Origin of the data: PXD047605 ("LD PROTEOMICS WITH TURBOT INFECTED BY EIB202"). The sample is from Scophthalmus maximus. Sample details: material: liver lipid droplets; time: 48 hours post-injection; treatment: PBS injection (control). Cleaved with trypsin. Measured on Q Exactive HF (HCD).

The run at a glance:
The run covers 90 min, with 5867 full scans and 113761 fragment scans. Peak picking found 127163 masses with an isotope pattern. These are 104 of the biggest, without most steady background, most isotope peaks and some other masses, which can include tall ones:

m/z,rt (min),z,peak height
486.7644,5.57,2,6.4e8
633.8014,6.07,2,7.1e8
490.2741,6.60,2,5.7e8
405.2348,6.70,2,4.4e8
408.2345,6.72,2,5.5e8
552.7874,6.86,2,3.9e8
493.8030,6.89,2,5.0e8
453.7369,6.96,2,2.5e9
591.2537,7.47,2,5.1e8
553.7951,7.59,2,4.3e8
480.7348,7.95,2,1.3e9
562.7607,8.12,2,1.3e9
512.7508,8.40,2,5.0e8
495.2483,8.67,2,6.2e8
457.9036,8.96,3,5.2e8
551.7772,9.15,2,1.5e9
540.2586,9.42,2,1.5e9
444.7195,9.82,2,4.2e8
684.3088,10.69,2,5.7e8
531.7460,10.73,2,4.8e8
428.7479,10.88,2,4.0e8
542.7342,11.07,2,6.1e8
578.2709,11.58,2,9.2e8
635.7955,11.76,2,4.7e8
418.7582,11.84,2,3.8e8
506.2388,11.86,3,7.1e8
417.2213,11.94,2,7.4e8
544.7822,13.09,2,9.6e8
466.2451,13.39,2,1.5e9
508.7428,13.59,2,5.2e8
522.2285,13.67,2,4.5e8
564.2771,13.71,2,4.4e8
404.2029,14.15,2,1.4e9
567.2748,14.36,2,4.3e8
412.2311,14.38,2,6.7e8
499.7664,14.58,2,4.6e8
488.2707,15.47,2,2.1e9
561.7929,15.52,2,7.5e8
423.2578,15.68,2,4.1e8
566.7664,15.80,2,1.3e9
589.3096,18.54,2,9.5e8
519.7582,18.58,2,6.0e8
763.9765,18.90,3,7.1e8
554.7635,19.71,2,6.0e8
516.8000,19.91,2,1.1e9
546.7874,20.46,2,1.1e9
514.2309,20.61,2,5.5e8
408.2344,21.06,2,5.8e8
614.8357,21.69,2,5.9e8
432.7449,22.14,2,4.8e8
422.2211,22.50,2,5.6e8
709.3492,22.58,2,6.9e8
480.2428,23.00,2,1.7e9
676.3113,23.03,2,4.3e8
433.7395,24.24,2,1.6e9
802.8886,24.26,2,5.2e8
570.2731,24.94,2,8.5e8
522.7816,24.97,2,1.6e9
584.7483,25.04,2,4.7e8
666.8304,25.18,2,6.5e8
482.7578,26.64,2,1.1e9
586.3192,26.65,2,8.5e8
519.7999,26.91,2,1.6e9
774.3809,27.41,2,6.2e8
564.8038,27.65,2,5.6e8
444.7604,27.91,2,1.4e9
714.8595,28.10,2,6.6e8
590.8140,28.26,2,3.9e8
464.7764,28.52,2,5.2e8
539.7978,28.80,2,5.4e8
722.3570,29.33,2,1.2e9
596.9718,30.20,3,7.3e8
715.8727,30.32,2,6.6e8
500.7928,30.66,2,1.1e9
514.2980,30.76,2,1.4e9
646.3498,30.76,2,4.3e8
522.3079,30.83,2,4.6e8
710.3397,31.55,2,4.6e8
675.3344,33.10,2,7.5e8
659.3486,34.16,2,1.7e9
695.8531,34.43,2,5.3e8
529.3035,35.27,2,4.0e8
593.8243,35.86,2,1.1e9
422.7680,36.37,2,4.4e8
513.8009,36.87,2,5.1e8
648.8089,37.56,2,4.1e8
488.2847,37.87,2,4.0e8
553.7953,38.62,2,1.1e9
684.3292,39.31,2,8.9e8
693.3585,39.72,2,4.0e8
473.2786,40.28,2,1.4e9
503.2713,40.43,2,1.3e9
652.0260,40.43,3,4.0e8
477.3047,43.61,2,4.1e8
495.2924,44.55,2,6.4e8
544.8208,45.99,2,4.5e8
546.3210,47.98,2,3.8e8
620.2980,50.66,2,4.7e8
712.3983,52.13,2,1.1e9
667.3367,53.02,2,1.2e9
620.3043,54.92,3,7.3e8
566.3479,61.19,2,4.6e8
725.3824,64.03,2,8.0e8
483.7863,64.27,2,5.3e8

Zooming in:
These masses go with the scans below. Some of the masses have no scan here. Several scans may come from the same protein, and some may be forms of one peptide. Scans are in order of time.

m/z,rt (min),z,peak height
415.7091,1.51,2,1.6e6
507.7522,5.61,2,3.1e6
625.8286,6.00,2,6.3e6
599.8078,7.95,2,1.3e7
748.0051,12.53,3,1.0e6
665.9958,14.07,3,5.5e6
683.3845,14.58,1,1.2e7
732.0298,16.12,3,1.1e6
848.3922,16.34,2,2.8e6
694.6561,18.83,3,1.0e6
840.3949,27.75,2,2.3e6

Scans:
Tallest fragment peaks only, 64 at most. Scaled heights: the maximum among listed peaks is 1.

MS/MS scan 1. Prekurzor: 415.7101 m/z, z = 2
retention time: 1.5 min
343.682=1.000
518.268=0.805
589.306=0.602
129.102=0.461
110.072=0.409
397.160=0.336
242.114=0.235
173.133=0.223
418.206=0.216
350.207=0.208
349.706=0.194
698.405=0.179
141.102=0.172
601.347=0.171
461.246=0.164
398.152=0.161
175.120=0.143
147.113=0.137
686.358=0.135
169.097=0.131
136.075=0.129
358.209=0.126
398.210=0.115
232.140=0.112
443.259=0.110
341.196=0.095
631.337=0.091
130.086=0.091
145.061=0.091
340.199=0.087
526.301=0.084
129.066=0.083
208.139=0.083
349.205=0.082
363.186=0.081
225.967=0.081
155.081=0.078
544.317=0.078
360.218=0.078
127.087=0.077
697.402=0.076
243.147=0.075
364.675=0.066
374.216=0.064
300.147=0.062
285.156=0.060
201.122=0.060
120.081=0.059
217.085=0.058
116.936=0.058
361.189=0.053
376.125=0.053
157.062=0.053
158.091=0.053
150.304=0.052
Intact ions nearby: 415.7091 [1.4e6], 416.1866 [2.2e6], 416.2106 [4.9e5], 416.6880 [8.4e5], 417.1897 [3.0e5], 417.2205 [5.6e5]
Annotated peaks: 145.061: b2+, 158.091: y1-NH3+, 175.120: y1+, 242.114: b3+, 343.682: y8++, 363.186: y9-H2O++, 374.216: y4+, 461.246: y5+, 518.268: y6+, 589.306: y7+, 686.358: y8+
What it could be:
* SGPAGSAGAR: 98%
Protein: Collagen, type I, alpha 1b (COL1A1, A0A8D3A6M5)

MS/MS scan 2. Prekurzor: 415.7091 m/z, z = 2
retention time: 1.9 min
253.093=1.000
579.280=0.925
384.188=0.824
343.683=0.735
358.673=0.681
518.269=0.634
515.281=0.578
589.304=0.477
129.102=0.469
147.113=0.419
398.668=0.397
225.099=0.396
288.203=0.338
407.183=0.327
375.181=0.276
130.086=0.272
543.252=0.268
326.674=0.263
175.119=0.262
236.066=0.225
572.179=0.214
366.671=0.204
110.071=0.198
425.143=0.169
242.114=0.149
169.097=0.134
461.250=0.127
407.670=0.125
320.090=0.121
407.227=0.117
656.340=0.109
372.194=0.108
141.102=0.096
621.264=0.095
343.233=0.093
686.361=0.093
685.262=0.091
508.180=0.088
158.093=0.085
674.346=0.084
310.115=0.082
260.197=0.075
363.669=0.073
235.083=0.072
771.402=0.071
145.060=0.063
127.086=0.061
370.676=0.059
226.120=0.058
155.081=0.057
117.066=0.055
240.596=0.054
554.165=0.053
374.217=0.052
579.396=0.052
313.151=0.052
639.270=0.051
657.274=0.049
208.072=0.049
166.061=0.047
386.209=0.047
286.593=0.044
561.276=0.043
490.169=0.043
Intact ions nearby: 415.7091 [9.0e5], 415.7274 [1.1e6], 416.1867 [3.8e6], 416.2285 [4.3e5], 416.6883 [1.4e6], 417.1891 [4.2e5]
Same precursor as scan 1 and at about the same time. The peaks in common include that scan's b3+, y1+, y4+, y5+, y6+, y7+, y8+ and y8++.
Annotated peaks: 117.066: a2+, 145.060: b2+, 158.093: y1-NH3+, 175.119: y1+, 226.120: GPA internal, 242.114: b3+, 313.151: b4+, 343.683: y8++, 372.194: y9++, 374.217: y4+, 384.188: PAGSA internal, 461.250: y5+, 518.269: y6+, 589.304: y7+, 686.361: y8+
What it could be:
* SGPAGSAGAR: 99%
Protein: Collagen, type I, alpha 1b (COL1A1, A0A8D3A6M5)

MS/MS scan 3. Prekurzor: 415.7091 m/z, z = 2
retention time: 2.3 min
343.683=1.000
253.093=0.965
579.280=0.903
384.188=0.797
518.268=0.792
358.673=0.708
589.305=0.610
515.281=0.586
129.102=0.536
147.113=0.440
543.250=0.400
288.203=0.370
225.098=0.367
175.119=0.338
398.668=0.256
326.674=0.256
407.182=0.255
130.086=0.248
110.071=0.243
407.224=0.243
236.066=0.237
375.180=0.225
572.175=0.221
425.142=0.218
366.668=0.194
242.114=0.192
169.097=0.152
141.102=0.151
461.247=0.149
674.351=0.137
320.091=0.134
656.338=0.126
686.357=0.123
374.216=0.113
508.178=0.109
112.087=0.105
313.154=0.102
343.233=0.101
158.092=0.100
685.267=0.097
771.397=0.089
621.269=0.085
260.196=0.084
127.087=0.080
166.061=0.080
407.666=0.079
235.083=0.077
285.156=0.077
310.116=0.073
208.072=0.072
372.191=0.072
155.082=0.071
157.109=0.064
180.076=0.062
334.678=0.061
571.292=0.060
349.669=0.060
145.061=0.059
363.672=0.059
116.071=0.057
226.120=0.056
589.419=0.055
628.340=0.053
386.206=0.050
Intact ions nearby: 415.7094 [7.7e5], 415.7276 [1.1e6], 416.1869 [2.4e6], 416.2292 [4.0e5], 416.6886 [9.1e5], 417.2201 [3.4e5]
The same precursor as scan 2 and at about the same time. The peaks in common include scan 2's y1+, y4+, y5+, y6+, y7+, y8+, y8++ and y9++.
Annotated peaks: 112.087: R-NH3 immonium, 145.061: b2+, 157.109: y1-H2O+, 158.092: y1-NH3+, 175.119: y1+, 226.120: GPA internal, 242.114: b3+, 285.156: a4+, 313.154: b4+, 334.678: y8-H2O++, 343.683: y8++, 372.191: y9++, 374.216: y4+, 384.188: PAGSA internal, 461.247: y5+, 518.268: y6+, 571.292: y7-H2O+, 589.305: y7+, 686.357: y8+
What it could be:
* SGPAGSAGAR: 98%
Protein: Collagen, type I, alpha 1b (COL1A1, A0A8D3A6M5)
Further peaks fit a co-eluting peptide: DHGDM(ox)LK/2 at m/z 416.19, with 147.113: y1+, 253.093: b2+, 260.196: y2+, 310.116: b3+, 425.142: b4+, 572.175: b5+, 579.280: y5+

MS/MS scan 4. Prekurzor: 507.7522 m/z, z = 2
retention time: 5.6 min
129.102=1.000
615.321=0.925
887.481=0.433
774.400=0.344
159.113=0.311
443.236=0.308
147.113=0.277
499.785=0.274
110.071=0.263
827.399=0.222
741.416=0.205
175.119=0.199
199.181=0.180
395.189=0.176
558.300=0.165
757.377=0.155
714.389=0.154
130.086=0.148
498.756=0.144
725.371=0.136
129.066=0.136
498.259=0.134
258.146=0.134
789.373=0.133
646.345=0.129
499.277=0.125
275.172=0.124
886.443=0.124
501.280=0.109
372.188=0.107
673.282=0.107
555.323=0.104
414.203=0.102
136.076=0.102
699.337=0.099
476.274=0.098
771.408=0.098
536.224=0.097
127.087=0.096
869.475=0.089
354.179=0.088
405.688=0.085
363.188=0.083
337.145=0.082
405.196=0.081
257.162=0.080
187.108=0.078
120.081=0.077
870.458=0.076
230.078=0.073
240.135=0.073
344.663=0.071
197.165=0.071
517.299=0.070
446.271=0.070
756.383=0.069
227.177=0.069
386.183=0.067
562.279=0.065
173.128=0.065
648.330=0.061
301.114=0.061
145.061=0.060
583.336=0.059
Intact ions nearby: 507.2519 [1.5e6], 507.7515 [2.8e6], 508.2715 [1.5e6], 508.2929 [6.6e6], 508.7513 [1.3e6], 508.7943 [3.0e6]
Annotated peaks: 129.066: b2+, 175.119: y1+, 301.114: b4+, 501.280: y5+, 558.300: y6+, 615.321: y7+, 714.389: y8+, 771.408: y9+, 886.443: y10+
What it could be:
* GAN(deam)GVGGPTGAR: 99%
Protein: Collagen, type I, alpha 1b (COL1A1, A0A8D3A6M5)

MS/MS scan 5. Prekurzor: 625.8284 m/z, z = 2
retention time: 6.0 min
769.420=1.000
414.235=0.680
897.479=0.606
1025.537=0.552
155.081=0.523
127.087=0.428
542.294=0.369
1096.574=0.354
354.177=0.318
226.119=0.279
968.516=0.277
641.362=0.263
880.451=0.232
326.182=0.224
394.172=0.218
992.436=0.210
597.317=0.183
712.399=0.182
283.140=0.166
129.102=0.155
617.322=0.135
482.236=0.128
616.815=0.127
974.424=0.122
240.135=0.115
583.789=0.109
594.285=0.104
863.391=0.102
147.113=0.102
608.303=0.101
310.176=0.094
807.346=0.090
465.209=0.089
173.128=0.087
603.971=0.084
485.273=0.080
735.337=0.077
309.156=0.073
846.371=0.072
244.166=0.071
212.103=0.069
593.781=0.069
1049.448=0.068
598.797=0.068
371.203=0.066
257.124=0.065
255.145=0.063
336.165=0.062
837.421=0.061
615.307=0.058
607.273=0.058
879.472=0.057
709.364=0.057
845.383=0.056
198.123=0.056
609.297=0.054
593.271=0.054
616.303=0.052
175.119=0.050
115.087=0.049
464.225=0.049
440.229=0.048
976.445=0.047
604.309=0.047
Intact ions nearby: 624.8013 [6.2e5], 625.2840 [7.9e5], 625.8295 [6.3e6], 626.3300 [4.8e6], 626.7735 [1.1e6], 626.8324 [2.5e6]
Annotated peaks: 127.087: a2+, 129.102: y1-H2O+, 147.113: y1+, 155.081: b2+, 198.123: a3+, 226.119: b3+, 244.166: y2+, 255.145: a4+, 257.124: GAQ internal, 283.140: b4+, 326.182: a5+, 336.165: b5-H2O+, 354.177: b5+, 414.235: y4+, 464.225: b6-H2O+, 465.209: b6-NH3+, 482.236: b6+, 485.273: y5+, 542.294: y6+, 593.271: b8-NH3+, 597.317: y14++, 641.362: y7+, 709.364: b9+, 712.399: y8+, 769.420: y9+, 837.421: b11+, 880.451: y10-NH3+, 897.479: y10+, 968.516: y11+, 1025.537: y12+, 1096.574: y13+
What it could be:
* GPAGAQGAVGAP(ox)GPK: 75%
Protein: Collagen, type I, alpha 1b (COL1A1, A0A8D3A6M5), if the peptide is right

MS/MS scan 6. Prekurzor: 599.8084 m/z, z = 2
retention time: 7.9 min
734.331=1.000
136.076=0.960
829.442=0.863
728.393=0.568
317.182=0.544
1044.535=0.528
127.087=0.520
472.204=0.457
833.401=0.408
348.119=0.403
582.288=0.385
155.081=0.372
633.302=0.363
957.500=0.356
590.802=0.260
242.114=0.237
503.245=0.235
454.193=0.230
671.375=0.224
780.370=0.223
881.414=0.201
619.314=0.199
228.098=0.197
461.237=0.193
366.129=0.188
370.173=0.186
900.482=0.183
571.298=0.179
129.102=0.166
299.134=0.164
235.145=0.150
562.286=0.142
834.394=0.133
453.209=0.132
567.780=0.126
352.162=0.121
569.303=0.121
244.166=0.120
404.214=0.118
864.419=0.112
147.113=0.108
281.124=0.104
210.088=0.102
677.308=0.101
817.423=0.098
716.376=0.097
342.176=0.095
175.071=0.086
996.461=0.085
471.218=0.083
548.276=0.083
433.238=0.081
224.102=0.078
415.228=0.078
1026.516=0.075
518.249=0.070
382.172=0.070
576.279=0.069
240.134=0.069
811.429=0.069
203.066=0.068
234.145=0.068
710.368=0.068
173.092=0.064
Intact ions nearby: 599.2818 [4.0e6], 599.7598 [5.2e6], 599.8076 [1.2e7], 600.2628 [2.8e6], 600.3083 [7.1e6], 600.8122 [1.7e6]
Annotated peaks: 127.087: a2+, 129.102: y1-H2O+, 147.113: y1+, 155.081: b2+, 173.092: AT internal, 224.102: b3-H2O+, 242.114: b3+, 281.124: b4-H2O+, 299.134: b4+, 317.182: y3+, 342.176: a5+, 352.162: b5-H2O+, 370.173: b5+, 404.214: y4+, 415.228: y9++, 453.209: b6-H2O+, 461.237: y5+, 471.218: b6+, 562.286: y13-H2O++, 571.298: y13++, 590.802: p-H2O++, 671.375: y7+, 728.393: y8+, 811.429: y9-H2O+, 829.442: y9+, 864.419: b11-H2O+, 900.482: y10+, 957.500: y11+, 1026.516: y12-H2O+, 1044.535: y12+
What it could be:
* GPSGATGPLGSP(ox)GK: 75%
Protein: Collagen, type I, alpha 1b (COL1A1, A0A8D3A6M5), if the peptide is right

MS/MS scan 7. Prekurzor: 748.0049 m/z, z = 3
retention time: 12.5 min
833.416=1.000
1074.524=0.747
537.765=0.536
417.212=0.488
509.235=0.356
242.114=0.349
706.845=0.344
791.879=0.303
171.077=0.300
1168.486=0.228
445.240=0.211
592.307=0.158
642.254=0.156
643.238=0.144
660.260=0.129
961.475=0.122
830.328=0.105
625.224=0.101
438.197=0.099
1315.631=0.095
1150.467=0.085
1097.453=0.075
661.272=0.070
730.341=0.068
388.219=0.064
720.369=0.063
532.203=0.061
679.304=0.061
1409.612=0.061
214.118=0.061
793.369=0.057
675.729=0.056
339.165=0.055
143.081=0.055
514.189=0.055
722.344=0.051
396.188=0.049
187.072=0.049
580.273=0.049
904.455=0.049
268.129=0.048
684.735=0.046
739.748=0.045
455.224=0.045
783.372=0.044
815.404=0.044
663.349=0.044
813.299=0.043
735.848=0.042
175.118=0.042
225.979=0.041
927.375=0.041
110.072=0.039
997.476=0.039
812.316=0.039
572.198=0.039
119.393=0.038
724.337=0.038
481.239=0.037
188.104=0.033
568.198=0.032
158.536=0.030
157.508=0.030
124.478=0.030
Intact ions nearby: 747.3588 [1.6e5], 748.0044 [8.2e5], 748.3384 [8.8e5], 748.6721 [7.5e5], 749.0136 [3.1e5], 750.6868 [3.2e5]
Annotated peaks: 143.081: P(ox)G-CO internal, 171.077: P(ox)G internal, 187.072: b2+, 214.118: y5-H2O++, 242.114: GAP(ox) internal, 268.129: P(ox)GP internal, 339.165: AP(ox)GP internal, 388.219: y4+, 417.212: y9++, 438.197: P(ox)GPP(ox)G internal, 445.240: y5+, 481.239: y11++, 509.235: P(ox)GPP(ox)GA internal, 514.189: b6-H2O+, 532.203: b6+, 537.765: y12++, 572.198: b7-NH3+, 592.307: y6+, 642.254: b8-H2O+, 643.238: b8-NH3+, 660.260: b8+, 663.349: y7+, 706.845: y16++, 720.369: y8+, 783.372: y18-NH3++, 791.879: y18++, 812.316: b10-H2O+, 813.299: b10-NH3+, 815.404: y9-H2O+, 830.328: b10+, 833.416: y9+, 904.455: y10+, 927.375: b11+, 961.475: y11+, 1074.524: y12+, 1097.453: b13+, 1150.467: b14-H2O+, 1168.486: b14+, 1315.631: y15+
What it could be:
* GESGNSGAP(ox)GPP(ox)GAP(ox)GAP(ox)GAFGPSGK: 75%
Protein: Collagen, type I, alpha 1b (COL1A1, A0A8D3A6M5), if the peptide is right

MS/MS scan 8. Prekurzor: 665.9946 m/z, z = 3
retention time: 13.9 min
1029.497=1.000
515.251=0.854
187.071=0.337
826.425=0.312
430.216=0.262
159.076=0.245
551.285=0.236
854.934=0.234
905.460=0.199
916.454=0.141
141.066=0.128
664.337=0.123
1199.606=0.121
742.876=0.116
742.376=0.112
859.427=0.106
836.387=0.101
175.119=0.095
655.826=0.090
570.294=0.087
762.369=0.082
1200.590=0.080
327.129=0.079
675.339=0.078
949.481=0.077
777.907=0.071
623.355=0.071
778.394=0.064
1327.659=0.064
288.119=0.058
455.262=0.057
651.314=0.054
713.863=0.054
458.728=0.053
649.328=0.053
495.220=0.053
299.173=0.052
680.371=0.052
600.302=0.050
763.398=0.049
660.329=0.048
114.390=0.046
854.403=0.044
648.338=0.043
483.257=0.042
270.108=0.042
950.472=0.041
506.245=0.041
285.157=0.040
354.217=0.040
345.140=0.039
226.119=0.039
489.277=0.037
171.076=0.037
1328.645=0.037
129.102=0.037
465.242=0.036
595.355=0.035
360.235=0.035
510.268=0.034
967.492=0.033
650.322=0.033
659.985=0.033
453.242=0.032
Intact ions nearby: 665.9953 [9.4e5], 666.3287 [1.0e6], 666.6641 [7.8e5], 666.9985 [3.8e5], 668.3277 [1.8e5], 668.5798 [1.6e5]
Annotated peaks: 159.076: a2+, 171.076: P(ox)G internal, 175.119: y1+, 187.071: b2+, 226.119: GPA internal, 270.108: b3-H2O+, 285.157: GVQ internal, 288.119: b3+, 299.173: QGL internal, 327.129: b4-H2O+, 345.140: b4+, 360.235: y3+, 430.216: y8++, 458.728: y9++, 489.277: y4+, 495.220: b6-H2O+, 506.245: y10-H2O++, 510.268: PAGVQG internal, 515.251: y10++, 570.294: y18+++, 600.302: y12++, 651.314: b8-H2O+, 655.826: y13-NH3++, 659.985: p-H2O+++, 664.337: y13++, 675.339: y6+, 713.863: y14++, 742.376: y15++, 742.876: y15++ isotope, 762.369: y7+, 777.907: y16++, 826.425: y17++, 836.387: b10-H2O+, 854.403: b10+, 854.934: y18++, 859.427: y8+, 905.460: y19++, 916.454: y9+, 949.481: b11-H2O+, 967.492: b11+, 1029.497: y10+, 1199.606: y12+, 1327.659: y13+
What it could be:
* GETGPAGVQGLP(ox)GPSGEEGKR: 90%
Protein: Collagen, type I, alpha 1b (COL1A1, A0A8D3A6M5)

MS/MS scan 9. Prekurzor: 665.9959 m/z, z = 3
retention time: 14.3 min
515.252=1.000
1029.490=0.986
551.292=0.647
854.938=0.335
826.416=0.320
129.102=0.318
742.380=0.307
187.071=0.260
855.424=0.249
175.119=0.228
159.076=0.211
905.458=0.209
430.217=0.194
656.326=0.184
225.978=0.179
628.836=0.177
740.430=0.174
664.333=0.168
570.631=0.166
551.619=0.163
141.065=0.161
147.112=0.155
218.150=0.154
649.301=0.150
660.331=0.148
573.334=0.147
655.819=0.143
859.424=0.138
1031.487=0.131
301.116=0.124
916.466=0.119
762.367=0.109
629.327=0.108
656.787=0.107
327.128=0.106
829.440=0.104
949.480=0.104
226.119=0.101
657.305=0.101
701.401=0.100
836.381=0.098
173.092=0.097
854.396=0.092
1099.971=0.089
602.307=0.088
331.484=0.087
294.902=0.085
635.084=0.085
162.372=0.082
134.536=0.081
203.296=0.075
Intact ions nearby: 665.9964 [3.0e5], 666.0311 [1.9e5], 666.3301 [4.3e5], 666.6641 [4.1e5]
Same precursor as scan 8 and at about the same time. Shared peaks include scan 8's y8++, y10+, y10++, y13++, y15++, y17++, y18++ and y19++.
Annotated peaks: 159.076: a2+, 175.119: y1+, 187.071: b2+, 226.119: GPA internal, 327.128: b4-H2O+, 430.217: y8++, 515.252: y10++, 655.819: y13-NH3++, 656.326: y13-NH3++ isotope, 660.331: p-NH3+++, 664.333: y13++, 742.380: y15++, 762.367: y7+, 826.416: y17++, 836.381: b10-H2O+, 854.396: b10+, 854.938: y18++, 859.424: y8+, 905.458: y19++, 949.480: b11-H2O+, 1029.490: y10+
What it could be:
* GETGPAGVQGLP(ox)GPSGEEGKR: 75%
Protein: Collagen, type I, alpha 1b (COL1A1, A0A8D3A6M5), if the peptide is right

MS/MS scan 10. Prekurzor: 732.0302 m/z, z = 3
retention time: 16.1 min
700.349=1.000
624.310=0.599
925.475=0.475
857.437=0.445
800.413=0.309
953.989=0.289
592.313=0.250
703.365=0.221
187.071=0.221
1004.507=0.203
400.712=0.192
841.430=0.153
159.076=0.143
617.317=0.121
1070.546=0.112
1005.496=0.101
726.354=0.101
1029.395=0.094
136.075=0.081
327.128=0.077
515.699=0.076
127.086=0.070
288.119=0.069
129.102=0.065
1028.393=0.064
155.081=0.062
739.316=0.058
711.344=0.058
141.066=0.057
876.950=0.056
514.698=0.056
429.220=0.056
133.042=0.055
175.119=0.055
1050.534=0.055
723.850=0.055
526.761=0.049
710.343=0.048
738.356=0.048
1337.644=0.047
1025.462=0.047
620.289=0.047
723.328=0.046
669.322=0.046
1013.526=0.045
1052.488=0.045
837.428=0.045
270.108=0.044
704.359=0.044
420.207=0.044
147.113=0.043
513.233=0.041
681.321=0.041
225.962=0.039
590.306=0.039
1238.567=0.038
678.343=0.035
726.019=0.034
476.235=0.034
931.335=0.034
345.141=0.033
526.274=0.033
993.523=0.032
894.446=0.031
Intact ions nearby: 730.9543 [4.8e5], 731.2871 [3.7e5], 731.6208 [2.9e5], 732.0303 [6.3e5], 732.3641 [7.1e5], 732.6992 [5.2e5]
Annotated peaks: 127.086: GP-CO internal, 129.102: y1-H2O+, 147.113: y1+, 155.081: GP internal, 159.076: a2+, 187.071: b2+, 270.108: b3-H2O+, 288.119: b3+, 327.128: b4-H2O+, 345.141: b4+, 400.712: y8++, 420.207: y4+, 429.220: y9++, 513.233: b6+, 590.306: y6+, 669.322: b15++, 678.343: y15++, 703.365: y7+, 726.019: p-H2O+++, 726.354: b8+, 800.413: y8+, 841.430: y18++, 857.437: y9+, 876.950: y19++, 925.475: y20++, 953.989: y21++, 1004.507: y22++, 1013.526: y11+, 1025.462: b11+, 1070.546: y12+, 1238.567: b14+, 1337.644: b15+
What it could be:
* GETGPAGRP(ox)GEVGGVGPP(ox)GLSGEK: 75%
Protein: Collagen, type I, alpha 1b (COL1A1, A0A8D3A6M5), if the peptide is right

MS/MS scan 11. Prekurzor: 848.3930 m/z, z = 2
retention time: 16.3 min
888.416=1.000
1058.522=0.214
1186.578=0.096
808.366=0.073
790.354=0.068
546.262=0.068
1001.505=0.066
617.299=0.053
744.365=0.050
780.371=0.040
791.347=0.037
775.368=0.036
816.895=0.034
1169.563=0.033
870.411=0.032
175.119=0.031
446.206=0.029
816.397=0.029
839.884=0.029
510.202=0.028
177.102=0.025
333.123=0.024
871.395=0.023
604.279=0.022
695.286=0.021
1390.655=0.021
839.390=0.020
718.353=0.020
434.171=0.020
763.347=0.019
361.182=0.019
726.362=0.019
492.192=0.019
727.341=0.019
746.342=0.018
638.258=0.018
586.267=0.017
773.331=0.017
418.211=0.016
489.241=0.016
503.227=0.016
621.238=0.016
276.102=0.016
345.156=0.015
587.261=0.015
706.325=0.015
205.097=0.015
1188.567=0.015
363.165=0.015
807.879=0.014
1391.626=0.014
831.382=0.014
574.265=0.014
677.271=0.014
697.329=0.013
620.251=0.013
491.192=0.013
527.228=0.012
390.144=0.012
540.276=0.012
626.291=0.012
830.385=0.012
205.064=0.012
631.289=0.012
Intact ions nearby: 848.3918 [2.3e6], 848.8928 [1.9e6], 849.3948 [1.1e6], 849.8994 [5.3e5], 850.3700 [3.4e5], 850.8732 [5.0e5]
Annotated peaks: 175.119: y1+, 177.102: a2+, 205.064: GM(ox) internal, 205.097: b2+, 276.102: M(ox)Q internal, 333.123: GM(ox)Q internal, 345.156: b4-H2O+, 361.182: y3+, 363.165: b4+, 390.144: GM(ox)QG internal, 434.171: TGM(ox)Q internal, 446.206: b5-CH4SO+, 489.241: y5+, 492.192: b5-H2O+, 510.202: b5+, 546.262: y6+, 574.265: b6-CH4SO+, 617.299: y7+, 620.251: b6-H2O+, 621.238: b6-NH3+, 638.258: b6+, 677.271: b7-H2O+, 695.286: b7+, 718.353: y8+, 744.365: b8-CH4SO+, 746.342: y16++, 775.368: y9+, 780.371: a8+, 790.354: b8-H2O+, 808.366: b8+, 816.397: p-CH4SO++, 816.895: p-CH4SO++ isotope, 839.390: p-H2O++, 839.884: p-NH3++, 870.411: y10-H2O+, 871.395: y10-NH3+, 888.416: y10+, 1001.505: y11+, 1058.522: y12+, 1169.563: y13-NH3+, 1186.578: y13+
What it could be:
* GFTGM(ox)QGLP(ox)GTAGGAGER: 90%
Protein: Collagen, type I, alpha 1b (COL1A1, A0A8D3A6M5)

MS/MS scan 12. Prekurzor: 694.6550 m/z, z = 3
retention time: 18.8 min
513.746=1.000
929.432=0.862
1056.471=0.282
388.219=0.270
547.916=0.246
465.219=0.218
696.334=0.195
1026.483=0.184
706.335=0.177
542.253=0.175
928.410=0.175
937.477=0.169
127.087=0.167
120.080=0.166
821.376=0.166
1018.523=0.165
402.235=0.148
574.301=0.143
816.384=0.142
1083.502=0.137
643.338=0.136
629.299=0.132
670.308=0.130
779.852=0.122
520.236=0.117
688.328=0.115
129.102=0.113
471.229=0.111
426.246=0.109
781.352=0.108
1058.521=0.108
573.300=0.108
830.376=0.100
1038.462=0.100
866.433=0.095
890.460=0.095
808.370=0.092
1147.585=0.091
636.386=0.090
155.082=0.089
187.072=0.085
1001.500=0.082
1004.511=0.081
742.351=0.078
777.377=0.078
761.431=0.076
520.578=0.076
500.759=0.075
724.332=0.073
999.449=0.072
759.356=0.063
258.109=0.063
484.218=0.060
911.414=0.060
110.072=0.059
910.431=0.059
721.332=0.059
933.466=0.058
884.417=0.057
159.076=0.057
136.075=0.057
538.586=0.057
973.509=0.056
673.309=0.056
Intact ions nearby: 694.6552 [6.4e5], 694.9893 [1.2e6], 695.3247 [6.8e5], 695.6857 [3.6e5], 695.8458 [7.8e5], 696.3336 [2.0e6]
Annotated peaks: 120.080: F immonium, 127.087: GP-CO internal, 129.102: y1-H2O+, 155.082: GP internal, 159.076: a2+, 187.072: b2+, 258.109: b3+, 388.219: y4+, 465.219: y10++, 513.746: y11++, 542.253: y12++, 573.300: y6+, 670.308: y7-H2O+, 688.328: y7+, 696.334: a9+, 706.335: y16-H2O++, 724.332: b9+, 759.356: y8+, 781.352: b10+, 816.384: y9+, 884.417: y20++, 911.414: y10-H2O+, 928.410: b11+, 929.432: y10+, 999.449: b12+, 1026.483: y11+, 1038.462: b13-H2O+, 1056.471: b13+, 1083.502: y12+
What it could be:
* GEAGPSGPAGFAGPP(ox)GADGQP(ox)GAK: 75%
Protein: Collagen, type I, alpha 1b (COL1A1, A0A8D3A6M5), if the peptide is right

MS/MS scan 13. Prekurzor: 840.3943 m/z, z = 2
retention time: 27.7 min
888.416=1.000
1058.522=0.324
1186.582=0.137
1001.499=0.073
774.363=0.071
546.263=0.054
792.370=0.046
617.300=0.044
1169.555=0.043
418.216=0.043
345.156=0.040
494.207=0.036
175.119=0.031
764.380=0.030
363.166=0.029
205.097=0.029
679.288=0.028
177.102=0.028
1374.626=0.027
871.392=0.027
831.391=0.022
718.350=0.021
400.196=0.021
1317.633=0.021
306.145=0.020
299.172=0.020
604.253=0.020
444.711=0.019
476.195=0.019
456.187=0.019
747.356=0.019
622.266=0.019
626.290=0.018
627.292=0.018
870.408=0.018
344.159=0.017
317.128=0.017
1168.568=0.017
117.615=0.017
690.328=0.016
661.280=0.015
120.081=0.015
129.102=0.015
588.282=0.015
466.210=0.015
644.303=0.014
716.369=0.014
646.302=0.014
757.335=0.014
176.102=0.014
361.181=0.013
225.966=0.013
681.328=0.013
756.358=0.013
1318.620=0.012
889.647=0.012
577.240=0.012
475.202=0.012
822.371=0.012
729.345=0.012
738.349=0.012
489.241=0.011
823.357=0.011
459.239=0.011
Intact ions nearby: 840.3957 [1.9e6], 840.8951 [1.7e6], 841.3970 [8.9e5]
Relative to scan 11, the neutral mass is about 16.00 Da lighter. Recurring here: that scan's y5+, y6+, y7+, y8+, y10+, y11+, y12+ and y13+. Moved by the same mass, divided by the ion's charge: that scan's b5+ to 494.207, b6+ to 622.266, b7+ to 679.288, b8+ to 792.370, y16++ to 738.349.
Annotated peaks: 120.081: F immonium, 175.119: y1+, 177.102: a2+, 205.097: b2+, 299.172: QGL internal, 306.145: b3+, 317.128: GMQ internal, 344.159: y3-NH3+, 345.156: b4-H2O+, 361.181: y3+, 363.166: b4+, 444.711: y10++, 466.210: a5+, 476.195: b5-H2O+, 489.241: y5+, 494.207: b5+, 546.263: y6+, 604.253: b6-H2O+, 617.300: y7+, 622.266: b6+, 661.280: b7-H2O+, 679.288: b7+, 718.350: y8+, 729.345: y16-H2O++, 738.349: y16++, 764.380: a8+, 774.363: b8-H2O+, 792.370: b8+, 831.391: p-H2O++, 870.408: y10-H2O+, 871.392: y10-NH3+, 888.416: y10+, 1001.499: y11+, 1058.522: y12+, 1168.568: y13-H2O+, 1169.555: y13-NH3+, 1186.582: y13+, 1317.633: y14+
What it could be:
* GFTGMQGLP(ox)GTAGGAGER: 99%
Protein: Collagen, type I, alpha 1b (COL1A1, A0A8D3A6M5)

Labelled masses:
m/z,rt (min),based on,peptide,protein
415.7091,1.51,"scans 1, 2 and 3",SGPAGSAGAR,COL1A1
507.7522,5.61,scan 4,GAN(deam)GVGGPTGAR,COL1A1
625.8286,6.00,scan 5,GPAGAQGAVGAP(ox)GPK (uncertain),"COL1A1, if the peptide is right"
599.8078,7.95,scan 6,GPSGATGPLGSP(ox)GK (uncertain),"COL1A1, if the peptide is right"
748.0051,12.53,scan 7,GESGNSGAP(ox)GPP(ox)GAP(ox)GAP(ox)GAFGPSGK (uncertain),"COL1A1, if the peptide is right"
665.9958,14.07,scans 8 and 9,GETGPAGVQGLP(ox)GPSGEEGKR,COL1A1
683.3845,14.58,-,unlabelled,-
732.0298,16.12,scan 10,GETGPAGRP(ox)GEVGGVGPP(ox)GLSGEK (uncertain),"COL1A1, if the peptide is right"
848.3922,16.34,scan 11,GFTGM(ox)QGLP(ox)GTAGGAGER,COL1A1
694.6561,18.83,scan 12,GEAGPSGPAGFAGPP(ox)GADGQP(ox)GAK (uncertain),"COL1A1, if the peptide is right"
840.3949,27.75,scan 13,GFTGMQGLP(ox)GTAGGAGER,COL1A1

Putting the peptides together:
- Scans 1, 2, 3, 4, 8, 11 and 13: 4 peptides of Collagen, type I, alpha 1b (COL1A1, A0A8D3A6M5). These scans cover residues 378-398, 485-494, 606-617 and 1017-1034 of its 1369 residues. Scans 5, 6, 7, 9, 10 and 12 may belong here too.